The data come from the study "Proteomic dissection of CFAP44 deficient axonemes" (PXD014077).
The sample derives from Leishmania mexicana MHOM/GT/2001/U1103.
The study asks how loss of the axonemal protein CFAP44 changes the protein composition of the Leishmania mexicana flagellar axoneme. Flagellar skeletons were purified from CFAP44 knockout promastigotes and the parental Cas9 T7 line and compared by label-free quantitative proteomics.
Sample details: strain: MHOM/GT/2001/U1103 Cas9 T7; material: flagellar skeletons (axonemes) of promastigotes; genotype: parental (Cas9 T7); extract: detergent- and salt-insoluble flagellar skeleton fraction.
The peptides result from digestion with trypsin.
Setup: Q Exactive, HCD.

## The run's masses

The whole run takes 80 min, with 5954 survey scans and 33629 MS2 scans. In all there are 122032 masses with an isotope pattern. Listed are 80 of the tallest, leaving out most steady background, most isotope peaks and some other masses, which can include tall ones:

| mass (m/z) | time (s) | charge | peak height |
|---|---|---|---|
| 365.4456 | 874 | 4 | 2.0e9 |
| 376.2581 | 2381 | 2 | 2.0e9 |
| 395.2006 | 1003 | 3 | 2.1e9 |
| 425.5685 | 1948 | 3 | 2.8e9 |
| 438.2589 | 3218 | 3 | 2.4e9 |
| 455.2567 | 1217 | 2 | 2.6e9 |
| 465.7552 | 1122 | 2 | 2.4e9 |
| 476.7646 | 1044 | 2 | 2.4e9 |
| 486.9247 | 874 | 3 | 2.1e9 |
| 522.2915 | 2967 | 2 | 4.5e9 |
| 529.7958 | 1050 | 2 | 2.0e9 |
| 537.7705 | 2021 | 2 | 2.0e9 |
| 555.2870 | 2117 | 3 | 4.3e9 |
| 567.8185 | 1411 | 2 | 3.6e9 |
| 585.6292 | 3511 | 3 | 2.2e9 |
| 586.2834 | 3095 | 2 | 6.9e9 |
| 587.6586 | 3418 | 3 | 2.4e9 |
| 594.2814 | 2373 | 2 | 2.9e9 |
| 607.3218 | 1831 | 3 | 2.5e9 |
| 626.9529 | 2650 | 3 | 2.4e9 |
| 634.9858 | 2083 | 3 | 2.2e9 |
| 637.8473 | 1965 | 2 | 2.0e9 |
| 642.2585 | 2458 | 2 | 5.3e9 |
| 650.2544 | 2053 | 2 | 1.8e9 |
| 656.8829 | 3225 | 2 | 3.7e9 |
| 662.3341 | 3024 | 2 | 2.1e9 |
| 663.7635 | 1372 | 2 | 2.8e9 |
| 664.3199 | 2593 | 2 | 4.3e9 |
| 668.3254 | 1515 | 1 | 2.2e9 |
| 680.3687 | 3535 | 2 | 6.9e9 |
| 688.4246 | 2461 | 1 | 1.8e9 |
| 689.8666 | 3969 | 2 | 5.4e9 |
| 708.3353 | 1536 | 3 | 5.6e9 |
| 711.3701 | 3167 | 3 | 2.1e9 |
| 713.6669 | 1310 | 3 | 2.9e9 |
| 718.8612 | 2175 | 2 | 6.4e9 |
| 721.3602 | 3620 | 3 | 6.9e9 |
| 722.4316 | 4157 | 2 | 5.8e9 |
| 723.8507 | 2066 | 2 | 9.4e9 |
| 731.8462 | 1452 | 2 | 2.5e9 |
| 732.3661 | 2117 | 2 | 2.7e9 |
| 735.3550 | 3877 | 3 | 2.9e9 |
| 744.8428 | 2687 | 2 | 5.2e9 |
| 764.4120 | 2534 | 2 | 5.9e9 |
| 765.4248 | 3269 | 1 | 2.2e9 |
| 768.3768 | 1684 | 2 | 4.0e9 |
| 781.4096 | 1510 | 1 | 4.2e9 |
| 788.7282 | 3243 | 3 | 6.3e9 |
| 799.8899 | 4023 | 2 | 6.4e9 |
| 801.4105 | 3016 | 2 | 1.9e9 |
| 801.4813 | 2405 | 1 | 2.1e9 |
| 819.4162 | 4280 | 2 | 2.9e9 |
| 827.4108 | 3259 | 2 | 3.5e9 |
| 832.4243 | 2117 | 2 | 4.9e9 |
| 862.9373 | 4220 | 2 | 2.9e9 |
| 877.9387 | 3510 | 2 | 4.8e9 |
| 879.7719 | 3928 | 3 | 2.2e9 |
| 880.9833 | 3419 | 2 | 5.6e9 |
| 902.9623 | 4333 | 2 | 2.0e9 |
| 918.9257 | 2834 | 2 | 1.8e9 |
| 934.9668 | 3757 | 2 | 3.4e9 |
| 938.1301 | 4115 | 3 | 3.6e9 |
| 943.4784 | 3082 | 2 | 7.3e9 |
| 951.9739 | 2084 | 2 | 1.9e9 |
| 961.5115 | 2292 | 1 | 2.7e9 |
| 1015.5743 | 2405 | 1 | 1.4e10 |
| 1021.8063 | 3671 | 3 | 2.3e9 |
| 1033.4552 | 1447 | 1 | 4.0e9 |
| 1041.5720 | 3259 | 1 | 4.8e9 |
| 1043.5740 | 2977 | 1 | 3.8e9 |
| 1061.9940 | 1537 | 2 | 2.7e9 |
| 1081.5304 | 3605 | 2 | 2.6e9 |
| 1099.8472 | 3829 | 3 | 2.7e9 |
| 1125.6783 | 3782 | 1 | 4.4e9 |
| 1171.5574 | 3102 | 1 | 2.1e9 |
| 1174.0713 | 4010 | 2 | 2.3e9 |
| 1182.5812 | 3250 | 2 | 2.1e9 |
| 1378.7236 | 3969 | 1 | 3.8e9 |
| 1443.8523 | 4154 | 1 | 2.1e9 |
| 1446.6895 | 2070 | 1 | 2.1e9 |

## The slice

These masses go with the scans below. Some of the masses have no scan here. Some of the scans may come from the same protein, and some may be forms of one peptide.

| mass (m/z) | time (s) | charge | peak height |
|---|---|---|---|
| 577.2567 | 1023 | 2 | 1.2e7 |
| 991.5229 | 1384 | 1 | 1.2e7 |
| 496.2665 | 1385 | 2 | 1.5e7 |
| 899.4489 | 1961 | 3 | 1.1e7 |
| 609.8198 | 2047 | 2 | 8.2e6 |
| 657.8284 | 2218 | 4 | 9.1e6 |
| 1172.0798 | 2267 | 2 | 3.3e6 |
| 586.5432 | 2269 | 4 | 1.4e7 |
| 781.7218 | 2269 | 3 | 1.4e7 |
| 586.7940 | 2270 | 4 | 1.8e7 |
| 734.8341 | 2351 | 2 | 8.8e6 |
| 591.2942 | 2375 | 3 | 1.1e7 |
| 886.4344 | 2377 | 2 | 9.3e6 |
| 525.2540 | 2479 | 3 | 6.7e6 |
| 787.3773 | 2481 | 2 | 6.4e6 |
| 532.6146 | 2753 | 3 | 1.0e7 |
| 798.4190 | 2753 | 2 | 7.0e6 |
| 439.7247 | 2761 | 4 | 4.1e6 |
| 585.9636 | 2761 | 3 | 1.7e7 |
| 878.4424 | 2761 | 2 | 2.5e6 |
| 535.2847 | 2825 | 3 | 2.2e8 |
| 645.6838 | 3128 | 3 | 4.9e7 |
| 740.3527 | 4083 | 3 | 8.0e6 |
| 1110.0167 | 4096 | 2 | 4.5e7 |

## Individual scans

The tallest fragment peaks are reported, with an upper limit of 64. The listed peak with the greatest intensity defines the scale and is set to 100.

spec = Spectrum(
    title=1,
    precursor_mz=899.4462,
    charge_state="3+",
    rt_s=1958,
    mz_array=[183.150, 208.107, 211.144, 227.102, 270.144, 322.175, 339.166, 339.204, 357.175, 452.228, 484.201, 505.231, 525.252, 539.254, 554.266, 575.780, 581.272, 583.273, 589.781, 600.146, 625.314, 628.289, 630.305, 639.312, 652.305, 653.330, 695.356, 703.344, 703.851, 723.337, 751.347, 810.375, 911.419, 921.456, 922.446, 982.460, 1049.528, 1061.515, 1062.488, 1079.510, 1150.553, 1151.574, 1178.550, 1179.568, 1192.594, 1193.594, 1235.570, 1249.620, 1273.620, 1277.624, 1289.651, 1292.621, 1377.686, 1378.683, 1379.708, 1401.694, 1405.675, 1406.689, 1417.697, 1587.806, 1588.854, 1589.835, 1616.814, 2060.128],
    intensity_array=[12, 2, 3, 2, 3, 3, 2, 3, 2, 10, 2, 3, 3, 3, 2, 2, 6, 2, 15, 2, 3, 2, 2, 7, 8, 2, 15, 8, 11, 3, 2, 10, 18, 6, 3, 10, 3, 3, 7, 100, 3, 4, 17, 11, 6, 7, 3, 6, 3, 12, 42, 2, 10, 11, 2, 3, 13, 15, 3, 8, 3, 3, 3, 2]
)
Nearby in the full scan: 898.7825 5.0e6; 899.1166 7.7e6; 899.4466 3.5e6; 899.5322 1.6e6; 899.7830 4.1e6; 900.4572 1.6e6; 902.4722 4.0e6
Fragment annotation:
int(PL-CO) 183.150
int(PL) 211.144
int(PE) 227.102
int(PAT) 270.144
int(QEV-H2O) 339.166
int(QPL) 339.204
int(QEV) 357.175
y3 452.228
int(PEQE) 484.201
b10 2+ 525.252
b6 539.254
y4 581.272
int(PEQEV) 583.273
b11 2+ 589.781
b12-H2O 2+ 630.305
b12 2+ 639.312
y5 652.305
b7 695.356
b13 2+ 703.344
b13 2+ 13C 703.851
y6 723.337
y7 810.375
y8 911.419
b9 921.456
y9 982.460
b10 1049.528
y10-H2O 1061.515
y10-NH3 1062.488
y10 1079.510
a11 1150.553
b11 1178.550
y11 1192.594
y11 13C 1193.594
a12 1249.620
b12 1277.624
y12 1289.651
a13 1377.686
a13 13C 1378.683
b13 1405.675
b13 13C 1406.689
y13 1417.697
Assignment: GISGSHRPEQEVQPLPATSAAEYNR as its M+2 isotope 0.99
Source protein: Uncharacterized protein (LMXM_16_1100, E9AQR9)

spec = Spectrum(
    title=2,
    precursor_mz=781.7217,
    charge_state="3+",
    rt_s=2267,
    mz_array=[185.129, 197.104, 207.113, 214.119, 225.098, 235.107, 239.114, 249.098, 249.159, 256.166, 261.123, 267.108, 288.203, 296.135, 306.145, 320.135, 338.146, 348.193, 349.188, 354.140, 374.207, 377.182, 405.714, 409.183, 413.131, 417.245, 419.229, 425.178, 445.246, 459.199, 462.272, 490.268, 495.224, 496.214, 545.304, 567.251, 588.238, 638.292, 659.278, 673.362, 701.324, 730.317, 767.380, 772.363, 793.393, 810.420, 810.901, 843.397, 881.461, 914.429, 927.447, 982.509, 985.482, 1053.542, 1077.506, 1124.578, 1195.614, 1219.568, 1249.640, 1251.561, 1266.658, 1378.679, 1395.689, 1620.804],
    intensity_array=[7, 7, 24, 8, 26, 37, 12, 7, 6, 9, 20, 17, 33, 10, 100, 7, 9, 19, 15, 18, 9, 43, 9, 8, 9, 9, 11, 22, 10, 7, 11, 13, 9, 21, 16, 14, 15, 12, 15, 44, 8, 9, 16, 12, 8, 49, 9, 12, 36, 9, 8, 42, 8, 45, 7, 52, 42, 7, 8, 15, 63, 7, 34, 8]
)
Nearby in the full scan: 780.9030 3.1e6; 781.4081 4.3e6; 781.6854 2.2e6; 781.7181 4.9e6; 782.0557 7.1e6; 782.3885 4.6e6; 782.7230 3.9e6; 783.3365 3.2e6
Fragment annotation:
int(AL) 185.129
int(SH-CO) 197.104
int(AY-CO) 207.113
int(AAA) 214.119
int(SH) 225.098
int(AY) 235.107
int(HE-CO) 239.114
int(HE-H2O) 249.098
int(HE) 267.108
y2 288.203
int(ASH) 296.135
b3 306.145
int(HEA-H2O) 320.135
int(HEA) 338.146
int(YAL) 348.193
a4 349.188
int(SHE) 354.140
b4 377.182
y6 2+ 405.714
int(HEAA) 409.183
y3 417.245
int(AYAL) 419.229
int(ASHE) 425.178
int(YASH) 459.199
a5 462.272
b5 490.268
y4 545.304
y5 673.362
b8-H2O 793.393
y6 810.420
y7 881.461
y17 2+ 927.447
y8 982.509
y9 1053.542
b10 1077.506
y10 1124.578
y11 1195.614
b12 1219.568
y12 1266.658
y13-NH3 1378.679
y13 1395.689
Assignment: AAYALYASHEAAAATAHQQELR 0.98
Source protein: Uncharacterized protein (LMXM_16_1100, E9AQR9)

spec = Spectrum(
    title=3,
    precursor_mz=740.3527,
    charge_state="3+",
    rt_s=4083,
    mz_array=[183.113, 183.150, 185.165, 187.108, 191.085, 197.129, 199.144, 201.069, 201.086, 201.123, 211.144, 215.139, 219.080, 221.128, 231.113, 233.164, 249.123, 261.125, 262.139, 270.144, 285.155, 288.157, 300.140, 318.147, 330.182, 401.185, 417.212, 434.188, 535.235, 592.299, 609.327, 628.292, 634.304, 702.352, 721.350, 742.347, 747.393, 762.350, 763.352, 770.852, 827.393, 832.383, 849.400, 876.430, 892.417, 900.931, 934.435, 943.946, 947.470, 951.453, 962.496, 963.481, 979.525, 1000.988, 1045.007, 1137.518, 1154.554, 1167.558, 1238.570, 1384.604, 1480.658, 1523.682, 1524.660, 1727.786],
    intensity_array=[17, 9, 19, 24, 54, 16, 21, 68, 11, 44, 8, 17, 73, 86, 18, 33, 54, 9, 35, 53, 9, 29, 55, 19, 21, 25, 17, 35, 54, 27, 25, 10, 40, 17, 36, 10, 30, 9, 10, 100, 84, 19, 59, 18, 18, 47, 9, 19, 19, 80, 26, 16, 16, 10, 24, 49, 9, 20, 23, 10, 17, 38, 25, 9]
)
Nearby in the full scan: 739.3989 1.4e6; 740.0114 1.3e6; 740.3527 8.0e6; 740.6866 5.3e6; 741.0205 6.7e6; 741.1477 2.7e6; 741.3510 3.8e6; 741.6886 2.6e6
Fragment annotation:
y2 262.139
y4 434.188
y5 535.235
y6 634.304
y7 747.393
y8 876.430
y9 947.470
y11 1167.558
Assignment: AAYPDPSTFTGYAELVTGDDK as its M+1 isotope 0.90
Source protein: Uncharacterized protein (LMXM_16_1100, E9AQR9)

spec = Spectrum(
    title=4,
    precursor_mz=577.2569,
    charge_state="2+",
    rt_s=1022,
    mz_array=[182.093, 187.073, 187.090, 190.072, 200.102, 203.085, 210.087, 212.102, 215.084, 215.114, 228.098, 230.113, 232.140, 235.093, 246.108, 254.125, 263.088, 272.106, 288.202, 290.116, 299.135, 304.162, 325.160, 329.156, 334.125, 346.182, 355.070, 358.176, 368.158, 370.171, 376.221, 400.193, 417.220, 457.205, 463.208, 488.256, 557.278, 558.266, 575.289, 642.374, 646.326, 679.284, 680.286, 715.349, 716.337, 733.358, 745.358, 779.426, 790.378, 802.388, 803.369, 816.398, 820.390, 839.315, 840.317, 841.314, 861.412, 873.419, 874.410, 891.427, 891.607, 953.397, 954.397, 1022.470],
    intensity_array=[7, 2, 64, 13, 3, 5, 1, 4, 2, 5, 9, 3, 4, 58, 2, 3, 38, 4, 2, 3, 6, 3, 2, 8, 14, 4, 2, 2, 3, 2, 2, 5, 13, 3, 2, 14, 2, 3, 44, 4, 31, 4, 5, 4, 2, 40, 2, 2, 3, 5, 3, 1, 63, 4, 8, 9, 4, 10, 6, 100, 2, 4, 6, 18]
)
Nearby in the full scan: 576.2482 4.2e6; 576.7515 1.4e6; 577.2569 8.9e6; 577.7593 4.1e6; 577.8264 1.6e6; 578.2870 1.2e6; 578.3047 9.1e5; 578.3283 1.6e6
Fragment annotation:
int(MA) 203.085
int(ASA-H2O) 212.102
y2-NH3 215.114
int(ASS-H2O) 228.098
int(ASA) 230.113
y2 232.140
a2 235.093
int(ASS) 246.108
b2 263.088
int(MAS-H2O) 272.106
int(MAS) 290.116
y3-NH3 329.156
b3 334.125
y3 346.182
y8-H2O 2+ 358.176
y4-NH3 400.193
y4 417.220
y5 488.256
y6-H2O 557.278
y6-NH3 558.266
y6 575.289
y7 646.326
y8-H2O 715.349
y8-NH3 716.337
y8 733.358
y9-NH3 803.369
y9 820.390
y10-H2O 873.419
y10 891.427
y11 1022.470
Assignment: MMASSASAANRG 0.99
Source protein: Uncharacterized protein (LMXM_16_1100, E9AQR9)

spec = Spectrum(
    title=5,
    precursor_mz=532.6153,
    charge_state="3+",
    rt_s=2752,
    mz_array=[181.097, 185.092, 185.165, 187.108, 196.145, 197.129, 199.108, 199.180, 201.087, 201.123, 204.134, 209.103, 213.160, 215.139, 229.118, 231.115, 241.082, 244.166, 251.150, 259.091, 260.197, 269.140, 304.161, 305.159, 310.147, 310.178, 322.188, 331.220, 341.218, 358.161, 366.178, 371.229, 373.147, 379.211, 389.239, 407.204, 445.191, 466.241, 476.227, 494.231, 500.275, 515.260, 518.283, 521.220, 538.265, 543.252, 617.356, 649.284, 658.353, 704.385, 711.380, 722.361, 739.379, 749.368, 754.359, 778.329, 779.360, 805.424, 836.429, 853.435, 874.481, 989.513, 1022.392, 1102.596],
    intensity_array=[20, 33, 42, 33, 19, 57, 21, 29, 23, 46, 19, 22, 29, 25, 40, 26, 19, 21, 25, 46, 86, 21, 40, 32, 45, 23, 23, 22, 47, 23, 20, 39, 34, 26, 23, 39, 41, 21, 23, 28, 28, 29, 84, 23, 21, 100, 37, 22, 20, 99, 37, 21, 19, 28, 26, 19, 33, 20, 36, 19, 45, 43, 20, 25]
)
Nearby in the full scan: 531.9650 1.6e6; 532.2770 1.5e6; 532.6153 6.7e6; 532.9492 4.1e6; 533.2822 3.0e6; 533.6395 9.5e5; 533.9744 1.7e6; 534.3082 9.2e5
Fragment annotation:
b2 185.092
y2 260.197
b6 2+ 304.161
int(AHL) 322.188
int(VEE) 358.161
int(HLD) 366.178
y3-H2O 371.229
y3 389.239
int(PTAH) 407.204
int(SVEE) 445.191
a5 466.241
b5-H2O 476.227
b5 494.231
y4-H2O 500.275
y4 518.283
y5 617.356
y6 704.385
b7 722.361
b8 779.360
y8 874.481
y9 989.513
y10 1102.596
Assignment: SPTAHLDGLSVEELK 0.99
Source protein: Uncharacterized protein (LMXM_34_1110, E9B5Z0)

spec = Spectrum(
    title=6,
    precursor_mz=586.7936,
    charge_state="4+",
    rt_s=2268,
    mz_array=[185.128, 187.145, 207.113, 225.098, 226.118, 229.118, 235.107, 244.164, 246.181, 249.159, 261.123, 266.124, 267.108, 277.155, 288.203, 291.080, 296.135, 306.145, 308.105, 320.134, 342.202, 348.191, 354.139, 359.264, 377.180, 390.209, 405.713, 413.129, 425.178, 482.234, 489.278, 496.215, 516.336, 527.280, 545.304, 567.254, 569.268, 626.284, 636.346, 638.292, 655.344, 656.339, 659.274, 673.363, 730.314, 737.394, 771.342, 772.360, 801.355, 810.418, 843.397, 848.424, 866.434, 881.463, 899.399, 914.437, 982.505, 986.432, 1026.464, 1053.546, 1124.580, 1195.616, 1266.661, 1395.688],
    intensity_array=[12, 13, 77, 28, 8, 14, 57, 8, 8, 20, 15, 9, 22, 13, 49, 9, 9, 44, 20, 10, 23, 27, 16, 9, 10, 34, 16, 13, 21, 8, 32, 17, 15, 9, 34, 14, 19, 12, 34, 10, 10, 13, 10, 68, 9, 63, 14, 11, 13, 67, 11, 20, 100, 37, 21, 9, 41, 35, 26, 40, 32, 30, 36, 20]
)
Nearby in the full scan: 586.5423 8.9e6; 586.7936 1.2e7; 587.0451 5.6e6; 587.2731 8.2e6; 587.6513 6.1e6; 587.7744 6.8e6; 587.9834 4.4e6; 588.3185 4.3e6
Fragment annotation:
y2 288.203
int(ASH) 296.135
b3 306.145
int(YAL) 348.191
int(SHE) 354.139
b4 377.180
y6 2+ 405.713
int(ASHE) 425.178
y9 2+ 527.280
y4 545.304
y5-H2O 655.344
y18 3+ 656.339
y5 673.363
y6 810.418
y7 881.463
y8 982.505
y9 1053.546
y10 1124.580
y11 1195.616
y12 1266.661
y13 1395.688
Assignment: AAYALYASHEAAAATAHQQELR as its M+1 isotope 0.99
Source protein: Uncharacterized protein (LMXM_16_1100, E9AQR9)

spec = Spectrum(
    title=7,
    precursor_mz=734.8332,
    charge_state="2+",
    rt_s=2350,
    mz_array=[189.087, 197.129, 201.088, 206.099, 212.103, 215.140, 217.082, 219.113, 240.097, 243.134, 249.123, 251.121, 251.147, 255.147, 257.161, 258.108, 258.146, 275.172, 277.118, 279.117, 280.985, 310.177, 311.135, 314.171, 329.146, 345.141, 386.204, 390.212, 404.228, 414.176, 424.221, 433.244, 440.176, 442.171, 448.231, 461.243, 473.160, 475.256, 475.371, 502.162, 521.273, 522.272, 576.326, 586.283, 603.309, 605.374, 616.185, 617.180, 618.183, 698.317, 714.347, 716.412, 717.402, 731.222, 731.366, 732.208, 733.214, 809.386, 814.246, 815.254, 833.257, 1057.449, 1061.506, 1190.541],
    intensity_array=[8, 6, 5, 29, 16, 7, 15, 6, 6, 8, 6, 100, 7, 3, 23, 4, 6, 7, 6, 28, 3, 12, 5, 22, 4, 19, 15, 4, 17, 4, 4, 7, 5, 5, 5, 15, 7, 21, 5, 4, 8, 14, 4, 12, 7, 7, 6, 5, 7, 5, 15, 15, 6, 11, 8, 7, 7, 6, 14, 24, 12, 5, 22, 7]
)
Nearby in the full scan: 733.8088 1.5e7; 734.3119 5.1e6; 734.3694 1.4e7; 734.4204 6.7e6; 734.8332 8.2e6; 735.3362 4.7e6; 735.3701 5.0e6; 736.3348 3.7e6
Fragment annotation:
a2 251.121
y2-H2O 257.161
y2-NH3 258.146
y2 275.172
b2 279.117
int(QAE-H2O) 311.135
int(QAE) 329.146
y3-H2O 386.204
y4 475.256
y5-NH3 586.283
y5 603.309
y6-NH3 714.347
y6 731.366
y9 1061.506
y10 1190.541
Assignment: MFEGSWQQAEQK 0.99
Source protein: Uncharacterized protein (LMXM_16_1100, E9AQR9)

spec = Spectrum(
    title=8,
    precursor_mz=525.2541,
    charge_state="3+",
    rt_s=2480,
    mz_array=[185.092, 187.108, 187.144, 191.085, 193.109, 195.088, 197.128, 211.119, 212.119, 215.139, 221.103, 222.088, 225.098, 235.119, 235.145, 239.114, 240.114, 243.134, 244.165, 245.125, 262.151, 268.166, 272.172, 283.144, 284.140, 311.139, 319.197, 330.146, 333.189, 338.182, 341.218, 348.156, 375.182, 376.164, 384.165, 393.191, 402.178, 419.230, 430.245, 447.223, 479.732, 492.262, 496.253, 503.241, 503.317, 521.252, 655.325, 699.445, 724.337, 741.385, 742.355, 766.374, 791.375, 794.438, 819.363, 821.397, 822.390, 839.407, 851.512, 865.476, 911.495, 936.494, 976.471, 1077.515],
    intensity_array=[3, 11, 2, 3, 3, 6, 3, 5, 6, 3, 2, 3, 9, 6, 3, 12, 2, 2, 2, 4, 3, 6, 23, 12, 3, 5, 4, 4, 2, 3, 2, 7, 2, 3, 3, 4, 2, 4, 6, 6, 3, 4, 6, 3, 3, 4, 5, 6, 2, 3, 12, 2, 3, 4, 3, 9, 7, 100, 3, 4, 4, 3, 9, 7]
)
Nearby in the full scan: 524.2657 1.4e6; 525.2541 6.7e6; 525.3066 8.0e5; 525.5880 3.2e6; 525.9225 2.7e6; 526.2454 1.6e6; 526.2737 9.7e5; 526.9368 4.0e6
Fragment annotation:
int(PS) 185.092
b2 187.108
int(TH-CO) 211.119
int(TH-H2O) 221.103
int(HP) 235.119
int(TH) 239.114
y2-NH3 245.125
y2 262.151
int(FY-CO) 283.144
int(FY) 311.139
int(PSY-H2O) 330.146
int(PSY) 348.156
y3-H2O 375.182
y3-NH3 376.164
int(YTH-H2O) 384.165
y3 393.191
int(YTH) 402.178
int(PSYV) 447.223
y8-H2O 2+ 479.732
y4 492.262
y5 655.325
y6-H2O 724.337
y6 742.355
y7-H2O 821.397
y7-NH3 822.390
y7 839.407
y8 976.471
y9 1077.515
Assignment: SVFYTHPSYVMSR 0.99
Source protein: Uncharacterized protein (LMXM_24_1330, E9AWX6)

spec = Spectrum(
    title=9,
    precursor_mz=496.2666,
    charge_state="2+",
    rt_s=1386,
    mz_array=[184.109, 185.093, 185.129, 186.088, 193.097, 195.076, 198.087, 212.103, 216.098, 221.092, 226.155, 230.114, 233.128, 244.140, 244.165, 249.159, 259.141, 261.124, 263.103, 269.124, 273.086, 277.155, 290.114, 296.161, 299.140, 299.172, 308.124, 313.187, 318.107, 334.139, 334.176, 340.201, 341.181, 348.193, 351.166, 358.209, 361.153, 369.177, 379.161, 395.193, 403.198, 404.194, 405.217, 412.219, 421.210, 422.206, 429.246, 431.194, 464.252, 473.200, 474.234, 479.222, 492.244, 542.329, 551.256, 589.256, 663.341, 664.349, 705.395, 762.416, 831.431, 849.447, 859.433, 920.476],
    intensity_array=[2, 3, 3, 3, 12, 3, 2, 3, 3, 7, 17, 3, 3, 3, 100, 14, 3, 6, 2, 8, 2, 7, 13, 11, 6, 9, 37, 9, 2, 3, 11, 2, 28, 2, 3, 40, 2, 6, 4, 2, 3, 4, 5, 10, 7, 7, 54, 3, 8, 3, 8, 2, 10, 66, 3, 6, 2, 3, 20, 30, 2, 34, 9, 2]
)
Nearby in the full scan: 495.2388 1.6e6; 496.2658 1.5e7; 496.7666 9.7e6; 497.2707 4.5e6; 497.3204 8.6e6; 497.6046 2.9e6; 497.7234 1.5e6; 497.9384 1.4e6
Fragment annotation:
int(LA) 185.129
int(AN) 186.088
int(GY-CO) 193.097
int(ASG-H2O) 198.087
b3-H2O 212.103
int(ASG) 216.098
int(GY) 221.092
y2-H2O 226.155
b3 230.114
y2 244.165
int(YL-CO) 249.159
b4-H2O 269.124
int(YL) 277.155
int(SGY-H2O) 290.114
int(LAN) 299.172
int(SGY) 308.124
int(GYL) 334.176
y3-NH3 341.181
int(YLA) 348.193
y3 358.209
int(ASGY) 379.161
int(GYLA) 405.217
y4-NH3 412.219
int(SGYL) 421.210
y4 429.246
y5 542.329
y6 705.395
y7 762.416
y8-H2O 831.431
y8 849.447
y9 920.476
Assignment: AASGYLANPK 0.99
Source protein: Uncharacterized protein (LMXM_16_1100, E9AQR9)

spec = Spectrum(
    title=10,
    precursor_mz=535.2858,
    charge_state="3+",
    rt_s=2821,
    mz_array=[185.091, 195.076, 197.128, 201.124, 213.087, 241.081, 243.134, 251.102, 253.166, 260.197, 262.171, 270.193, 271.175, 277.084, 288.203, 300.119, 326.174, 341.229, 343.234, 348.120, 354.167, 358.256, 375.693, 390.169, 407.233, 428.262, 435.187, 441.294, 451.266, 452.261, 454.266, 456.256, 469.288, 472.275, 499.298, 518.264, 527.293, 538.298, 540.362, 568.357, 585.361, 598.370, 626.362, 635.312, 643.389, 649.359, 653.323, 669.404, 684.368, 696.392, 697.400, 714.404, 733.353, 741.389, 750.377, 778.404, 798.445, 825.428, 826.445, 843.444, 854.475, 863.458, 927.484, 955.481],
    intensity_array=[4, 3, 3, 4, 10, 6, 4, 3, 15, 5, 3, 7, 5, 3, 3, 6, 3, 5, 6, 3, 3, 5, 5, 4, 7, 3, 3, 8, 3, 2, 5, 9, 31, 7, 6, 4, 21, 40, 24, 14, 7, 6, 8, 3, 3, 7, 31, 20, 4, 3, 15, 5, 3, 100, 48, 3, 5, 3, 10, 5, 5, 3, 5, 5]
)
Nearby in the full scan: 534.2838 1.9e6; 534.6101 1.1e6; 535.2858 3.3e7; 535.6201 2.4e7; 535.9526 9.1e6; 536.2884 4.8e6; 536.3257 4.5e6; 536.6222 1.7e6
Fragment annotation:
int(PD-CO) 185.091
int(PD) 213.087
int(SY) 251.102
b2-NH3 253.166
b2 270.193
y2-NH3 271.175
y2 288.203
int(PDS) 300.119
int(DLP) 326.174
y6 2+ 375.693
a4 428.262
y3 451.266
b4 456.256
a5 499.298
b5 527.293
y4 538.298
a6 598.370
b6 626.362
y5-H2O 635.312
y5 653.323
y6-NH3 733.353
b7 741.389
y6 750.377
b8 854.475
y7 863.458
Assignment: LRGEAVDLPDSYLR 0.99
Source protein: Uncharacterized protein (LMXM_16_1100, E9AQR9)

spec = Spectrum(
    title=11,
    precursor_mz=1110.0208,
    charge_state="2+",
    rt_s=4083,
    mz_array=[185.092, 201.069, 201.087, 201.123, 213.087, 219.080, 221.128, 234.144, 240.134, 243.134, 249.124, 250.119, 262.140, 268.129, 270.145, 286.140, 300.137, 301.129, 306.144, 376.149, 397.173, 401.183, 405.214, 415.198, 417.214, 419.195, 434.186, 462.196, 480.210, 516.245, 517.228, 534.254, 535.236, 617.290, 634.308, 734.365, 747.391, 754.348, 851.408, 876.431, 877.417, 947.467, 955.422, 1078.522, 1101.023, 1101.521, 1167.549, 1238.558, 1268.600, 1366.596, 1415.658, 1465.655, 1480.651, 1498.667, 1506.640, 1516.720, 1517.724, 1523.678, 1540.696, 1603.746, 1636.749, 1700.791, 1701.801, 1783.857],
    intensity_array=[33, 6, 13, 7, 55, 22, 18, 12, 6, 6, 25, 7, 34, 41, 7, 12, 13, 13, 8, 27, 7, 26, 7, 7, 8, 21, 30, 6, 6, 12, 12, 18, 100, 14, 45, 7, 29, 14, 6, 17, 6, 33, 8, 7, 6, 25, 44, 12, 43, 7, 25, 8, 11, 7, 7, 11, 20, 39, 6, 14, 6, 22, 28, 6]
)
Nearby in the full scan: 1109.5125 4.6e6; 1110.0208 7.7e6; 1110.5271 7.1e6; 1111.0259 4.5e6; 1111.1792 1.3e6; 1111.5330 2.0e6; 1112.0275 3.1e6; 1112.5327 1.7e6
Fragment annotation:
int(PS) 185.092
int(AE) 201.087
int(VT) 201.123
int(PD) 213.087
int(TF-CO) 221.128
int(EL) 243.134
int(TF) 249.124
y2 262.140
int(PST-H2O) 268.129
int(PST) 286.140
b3 306.144
int(YPD) 376.149
int(PDPS) 397.173
y4 434.186
y5-H2O 517.228
int(PSTFT) 534.254
y5 535.236
y6 634.308
y7 747.391
y8 876.431
y9 947.467
y11 1167.549
y12 1268.600
y13 1415.658
y14 1516.720
y14 13C 1517.724
y15 1603.746
y16 1700.791
y16 13C 1701.801
Assignment: AAYPDPSTFTGYAELVTGDDK as its M+1 isotope 0.99
Source protein: Uncharacterized protein (LMXM_16_1100, E9AQR9)

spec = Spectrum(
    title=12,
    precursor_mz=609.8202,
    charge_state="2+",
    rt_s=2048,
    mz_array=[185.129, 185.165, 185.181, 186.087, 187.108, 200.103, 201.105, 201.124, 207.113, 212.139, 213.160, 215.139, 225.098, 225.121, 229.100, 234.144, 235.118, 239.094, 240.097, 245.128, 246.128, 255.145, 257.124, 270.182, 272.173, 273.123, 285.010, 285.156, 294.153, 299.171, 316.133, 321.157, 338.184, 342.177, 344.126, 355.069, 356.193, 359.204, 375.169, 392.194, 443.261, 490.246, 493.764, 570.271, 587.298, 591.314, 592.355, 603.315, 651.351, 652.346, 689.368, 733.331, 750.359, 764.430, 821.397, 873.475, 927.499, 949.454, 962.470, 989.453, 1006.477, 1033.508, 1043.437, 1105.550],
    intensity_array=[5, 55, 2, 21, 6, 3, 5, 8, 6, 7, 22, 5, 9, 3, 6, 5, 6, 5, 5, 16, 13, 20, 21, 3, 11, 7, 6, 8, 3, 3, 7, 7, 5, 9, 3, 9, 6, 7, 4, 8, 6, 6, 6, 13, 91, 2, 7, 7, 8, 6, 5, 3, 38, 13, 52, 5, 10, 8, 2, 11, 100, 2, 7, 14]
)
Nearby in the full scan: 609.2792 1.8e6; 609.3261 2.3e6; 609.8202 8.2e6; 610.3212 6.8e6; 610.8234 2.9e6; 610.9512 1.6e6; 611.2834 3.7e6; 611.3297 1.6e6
Fragment annotation:
a2 185.165
int(GQ) 186.087
int(QA) 200.103
int(PM-CO) 201.105
b2 213.160
int(PM) 229.100
y2-NH3 255.145
int(GQA) 257.124
b3 270.182
y2 272.173
int(VGQ) 285.156
y5 2+ 294.153
int(PMS) 316.133
y3-NH3 342.177
int(VGQA) 356.193
y3 359.204
y4 490.246
y5-NH3 570.271
y5 587.298
y6-NH3 733.331
y6 750.359
y7 821.397
y8 949.454
y9-NH3 989.453
y9 1006.477
y10 1105.550
Assignment: IVGQAYPMSPR 0.99
Source protein: Uncharacterized protein (LMXM_34_1110, E9B5Z0)

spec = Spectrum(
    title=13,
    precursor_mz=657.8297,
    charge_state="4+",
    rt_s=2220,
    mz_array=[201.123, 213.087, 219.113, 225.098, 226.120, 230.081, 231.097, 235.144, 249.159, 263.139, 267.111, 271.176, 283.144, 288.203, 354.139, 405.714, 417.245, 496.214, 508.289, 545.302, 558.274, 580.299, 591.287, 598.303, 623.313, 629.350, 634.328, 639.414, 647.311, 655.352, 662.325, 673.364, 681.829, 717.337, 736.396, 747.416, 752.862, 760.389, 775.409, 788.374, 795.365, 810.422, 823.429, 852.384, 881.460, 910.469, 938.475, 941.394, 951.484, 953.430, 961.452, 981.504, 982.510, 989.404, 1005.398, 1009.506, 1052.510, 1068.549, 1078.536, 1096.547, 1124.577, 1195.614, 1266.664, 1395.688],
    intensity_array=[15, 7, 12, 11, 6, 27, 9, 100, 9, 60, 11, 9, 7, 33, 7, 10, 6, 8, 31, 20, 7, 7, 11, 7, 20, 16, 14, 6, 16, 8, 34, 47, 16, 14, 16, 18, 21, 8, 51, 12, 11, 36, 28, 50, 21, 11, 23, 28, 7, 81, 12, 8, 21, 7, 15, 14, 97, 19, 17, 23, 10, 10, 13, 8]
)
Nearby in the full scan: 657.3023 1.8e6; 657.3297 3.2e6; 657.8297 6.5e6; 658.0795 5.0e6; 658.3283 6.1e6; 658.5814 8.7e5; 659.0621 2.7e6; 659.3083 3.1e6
Relative to scan 2, this peptide measures about 285.15 Da heavier. The peaks in common include that scan's y6, y6 2+, y7, y8, y10, y11, y12 and y13. Shifted by that mass: scan 2's b3 to 591.287 (b5 here), b4 to 662.325 (b6 here), b5 to 775.409 (b7 here).
Fragment annotation:
y2-NH3 271.176
y2 288.203
int(SHE) 354.139
y6 2+ 405.714
y3 417.245
y4 545.302
b5 591.287
y11 2+ 598.303
a6 634.328
y5-H2O 655.352
b6 662.325
y5 673.364
b12 2+ 681.829
b13 2+ 717.337
a7 747.416
b14 2+ 752.862
b7 775.409
b15 2+ 788.374
y6 810.422
y7 881.460
b8 938.475
y8 982.510
b9 1009.506
a10 1068.549
b10-H2O 1078.536
b10 1096.547
y10 1124.577
y11 1195.614
y12 1266.664
y13 1395.688
Assignment: ERAAYALYASHEAAAATAHQQELR 0.98
Source protein: Uncharacterized protein (LMXM_16_1100, E9AQR9)

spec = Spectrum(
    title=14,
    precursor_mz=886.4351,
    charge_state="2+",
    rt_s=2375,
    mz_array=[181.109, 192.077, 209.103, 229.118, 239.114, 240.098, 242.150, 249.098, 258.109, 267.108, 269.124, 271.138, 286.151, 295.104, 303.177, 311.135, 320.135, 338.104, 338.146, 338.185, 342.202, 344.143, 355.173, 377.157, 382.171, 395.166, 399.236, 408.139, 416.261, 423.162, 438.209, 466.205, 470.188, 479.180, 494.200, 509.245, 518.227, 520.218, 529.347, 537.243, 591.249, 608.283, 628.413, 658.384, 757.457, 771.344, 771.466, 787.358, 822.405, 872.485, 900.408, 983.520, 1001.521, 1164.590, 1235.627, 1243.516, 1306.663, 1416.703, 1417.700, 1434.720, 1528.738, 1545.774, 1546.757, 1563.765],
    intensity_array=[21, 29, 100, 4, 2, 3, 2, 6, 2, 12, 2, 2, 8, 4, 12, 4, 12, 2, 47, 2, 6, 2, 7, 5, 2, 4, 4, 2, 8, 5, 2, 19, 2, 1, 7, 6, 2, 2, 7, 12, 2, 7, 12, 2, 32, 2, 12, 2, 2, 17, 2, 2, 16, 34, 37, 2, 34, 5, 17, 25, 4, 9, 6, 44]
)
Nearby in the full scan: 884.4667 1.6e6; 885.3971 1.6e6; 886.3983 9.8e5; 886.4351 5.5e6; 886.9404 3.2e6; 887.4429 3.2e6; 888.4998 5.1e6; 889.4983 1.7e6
Fragment annotation:
a2 181.109
b2 209.103
int(EV) 229.118
int(HE-CO) 239.114
int(EQ-H2O) 240.098
int(LQ) 242.150
int(HE-H2O) 249.098
int(EQ) 258.109
int(HE) 267.108
int(QAA) 271.138
y2-NH3 286.151
y2 303.177
b3-H2O 320.135
b3 338.146
int(EVL) 342.202
int(DEV) 344.143
int(HEQ-H2O) 377.157
int(HEQ) 395.166
y3-NH3 399.236
int(YED) 408.139
y3 416.261
a4 438.209
b4 466.205
int(AYED) 479.180
a5 509.245
b5-NH3 520.218
y4 529.347
b5 537.243
b6-NH3 591.249
b6 608.283
y5 628.413
y6 757.457
b7 771.344
y7 872.485
y8-H2O 983.520
y8 1001.521
y9 1164.590
y10 1235.627
b11 1243.516
y11 1306.663
y12-H2O 1416.703
y12-NH3 1417.700
y12 1434.720
y13 1563.765
Assignment: AHEQAAYEDEVLLQR 0.99
Source protein: Uncharacterized protein (LMXM_16_1100, E9AQR9)

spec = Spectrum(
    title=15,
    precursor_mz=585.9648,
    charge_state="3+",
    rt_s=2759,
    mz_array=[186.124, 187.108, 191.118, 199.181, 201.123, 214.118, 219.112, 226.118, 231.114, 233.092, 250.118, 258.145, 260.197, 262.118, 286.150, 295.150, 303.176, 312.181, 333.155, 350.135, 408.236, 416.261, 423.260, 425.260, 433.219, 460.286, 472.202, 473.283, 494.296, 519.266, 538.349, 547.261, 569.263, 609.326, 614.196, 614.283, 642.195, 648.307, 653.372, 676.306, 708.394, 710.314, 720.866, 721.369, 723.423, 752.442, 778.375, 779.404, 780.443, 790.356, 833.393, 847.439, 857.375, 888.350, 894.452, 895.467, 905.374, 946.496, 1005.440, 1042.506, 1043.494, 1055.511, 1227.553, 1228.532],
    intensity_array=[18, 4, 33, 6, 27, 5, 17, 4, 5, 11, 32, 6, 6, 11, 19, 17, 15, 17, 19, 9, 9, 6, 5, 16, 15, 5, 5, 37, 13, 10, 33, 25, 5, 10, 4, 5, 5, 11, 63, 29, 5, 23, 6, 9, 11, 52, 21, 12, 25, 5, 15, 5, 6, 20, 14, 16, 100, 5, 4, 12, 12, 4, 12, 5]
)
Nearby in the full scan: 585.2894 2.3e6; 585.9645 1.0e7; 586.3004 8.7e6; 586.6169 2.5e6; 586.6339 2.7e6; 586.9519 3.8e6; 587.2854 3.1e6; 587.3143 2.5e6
Fragment annotation:
int(FN) 262.118
b2 286.150
y2-NH3 295.150
y2 312.181
y3-NH3 408.236
y3 425.260
b3 433.219
a4 519.266
y4 538.349
b4 547.261
a5 648.307
y5 653.372
b5 676.306
y6 752.442
b6 790.356
b7-NH3 888.350
b7 905.374
Assignment: REFNENDVVDIIHR 0.99
Source protein: Eukaryotic translation initiation factor 1A,putative (LMXM_16_0140, E9AQH1)
Probable second peptide in the scan: AFNVVGDC[Carbamidomethyl]DGHIGIGAR/3 at m/z 586.62, with b2 219.112, y3 303.176, b3 333.155, y4 416.261, y5 473.283, y7 723.423, y8 780.443, y10 1055.511, y12 1227.553

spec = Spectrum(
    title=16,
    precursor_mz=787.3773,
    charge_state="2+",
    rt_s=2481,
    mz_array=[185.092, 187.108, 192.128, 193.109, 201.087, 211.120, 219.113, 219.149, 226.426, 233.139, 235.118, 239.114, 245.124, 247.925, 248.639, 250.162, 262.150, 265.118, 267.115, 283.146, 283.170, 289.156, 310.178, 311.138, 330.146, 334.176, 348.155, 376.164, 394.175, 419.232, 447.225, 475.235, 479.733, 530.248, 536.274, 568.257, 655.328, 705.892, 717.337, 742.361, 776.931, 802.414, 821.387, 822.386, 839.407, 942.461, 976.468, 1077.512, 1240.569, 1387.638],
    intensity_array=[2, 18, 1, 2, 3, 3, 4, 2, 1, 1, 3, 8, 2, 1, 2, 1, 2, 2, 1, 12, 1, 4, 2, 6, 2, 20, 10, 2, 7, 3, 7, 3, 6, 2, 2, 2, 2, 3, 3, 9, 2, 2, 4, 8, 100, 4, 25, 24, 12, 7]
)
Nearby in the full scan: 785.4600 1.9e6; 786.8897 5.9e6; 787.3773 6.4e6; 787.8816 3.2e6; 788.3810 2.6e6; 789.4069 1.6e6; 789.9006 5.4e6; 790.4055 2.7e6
The same neutral mass as scan 8, at another charge and at about the same time. Shared peaks include that scan's b2, y2, y5, y6, y7, y8 and y9.
Fragment annotation:
int(PS) 185.092
b2 187.108
int(TH-CO) 211.120
int(HP) 235.118
int(TH) 239.114
y2-NH3 245.124
y2 262.150
int(YT) 265.118
int(FY-CO) 283.146
int(FY) 311.138
int(PSY-H2O) 330.146
b3 334.176
int(PSY) 348.155
y3-NH3 376.164
int(PSYV) 447.225
y4-NH3 475.235
y8-H2O 2+ 479.733
y9-H2O 2+ 530.248
y5 655.328
b6-H2O 717.337
y6 742.361
y7-H2O 821.387
y7-NH3 822.386
y7 839.407
y8 976.468
y9 1077.512
y10 1240.569
y11 1387.638
Assignment: SVFYTHPSYVMSR 0.99
Source protein: Uncharacterized protein (LMXM_24_1330, E9AWX6)

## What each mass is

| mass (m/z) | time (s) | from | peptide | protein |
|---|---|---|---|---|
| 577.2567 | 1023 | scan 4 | MMASSASAANRG | Uncharacterized protein (E9AQR9) |
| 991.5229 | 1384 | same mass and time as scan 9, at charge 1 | AASGYLANPK | Uncharacterized protein (E9AQR9) |
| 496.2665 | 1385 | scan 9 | AASGYLANPK | Uncharacterized protein (E9AQR9) |
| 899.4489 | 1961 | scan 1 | GISGSHRPEQEVQPLPATSAAEYNR as its M+2 isotope | Uncharacterized protein (E9AQR9) |
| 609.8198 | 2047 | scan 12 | IVGQAYPMSPR | Uncharacterized protein (E9B5Z0) |
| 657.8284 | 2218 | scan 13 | ERAAYALYASHEAAAATAHQQELR | Uncharacterized protein (E9AQR9) |
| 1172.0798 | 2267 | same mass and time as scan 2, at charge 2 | AAYALYASHEAAAATAHQQELR | Uncharacterized protein (E9AQR9) |
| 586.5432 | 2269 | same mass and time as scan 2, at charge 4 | AAYALYASHEAAAATAHQQELR | Uncharacterized protein (E9AQR9) |
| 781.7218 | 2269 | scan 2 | AAYALYASHEAAAATAHQQELR | Uncharacterized protein (E9AQR9) |
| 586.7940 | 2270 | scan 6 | AAYALYASHEAAAATAHQQELR as its M+1 isotope | Uncharacterized protein (E9AQR9) |
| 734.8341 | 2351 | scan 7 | MFEGSWQQAEQK | Uncharacterized protein (E9AQR9) |
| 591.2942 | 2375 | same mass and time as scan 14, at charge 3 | AHEQAAYEDEVLLQR | Uncharacterized protein (E9AQR9) |
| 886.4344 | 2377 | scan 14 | AHEQAAYEDEVLLQR | Uncharacterized protein (E9AQR9) |
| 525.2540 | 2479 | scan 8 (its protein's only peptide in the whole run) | SVFYTHPSYVMSR | Uncharacterized protein (E9AWX6) (rests on one peptide) |
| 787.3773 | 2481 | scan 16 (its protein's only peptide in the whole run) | SVFYTHPSYVMSR | Uncharacterized protein (E9AWX6) (rests on one peptide) |
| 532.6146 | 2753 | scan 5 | SPTAHLDGLSVEELK | Uncharacterized protein (E9B5Z0) |
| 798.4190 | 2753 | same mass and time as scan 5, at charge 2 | SPTAHLDGLSVEELK | Uncharacterized protein (E9B5Z0) |
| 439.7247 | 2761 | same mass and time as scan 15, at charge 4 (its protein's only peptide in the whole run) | REFNENDVVDIIHR | Eukaryotic translation initiation factor 1A,putative (E9AQH1) (rests on one peptide) |
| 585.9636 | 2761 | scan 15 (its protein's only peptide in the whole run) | REFNENDVVDIIHR | Eukaryotic translation initiation factor 1A,putative (E9AQH1) (rests on one peptide) |
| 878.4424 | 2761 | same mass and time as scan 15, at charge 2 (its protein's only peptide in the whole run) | REFNENDVVDIIHR | Eukaryotic translation initiation factor 1A,putative (E9AQH1) (rests on one peptide) |
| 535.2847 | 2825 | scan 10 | LRGEAVDLPDSYLR | Uncharacterized protein (E9AQR9) |
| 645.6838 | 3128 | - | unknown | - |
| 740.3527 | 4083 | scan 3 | AAYPDPSTFTGYAELVTGDDK as its M+1 isotope | Uncharacterized protein (E9AQR9) |
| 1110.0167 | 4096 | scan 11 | AAYPDPSTFTGYAELVTGDDK as its M+1 isotope | Uncharacterized protein (E9AQR9) |

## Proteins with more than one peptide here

- Scans 1, 2, 3, 4, 6, 7, 9, 10, 11, 13 and 14: 9 peptides of Uncharacterized protein (LMXM_16_1100, E9AQR9). These scans cover residues 94-108, 112-146, 158-167, 261-284, 297-321, 458-469 and 547-558 of its 558 residues.
- Scans 5 and 12: 2 peptides of Uncharacterized protein (LMXM_34_1110, E9B5Z0). These scans cover residues 69-83 and 211-221 of its 331 residues.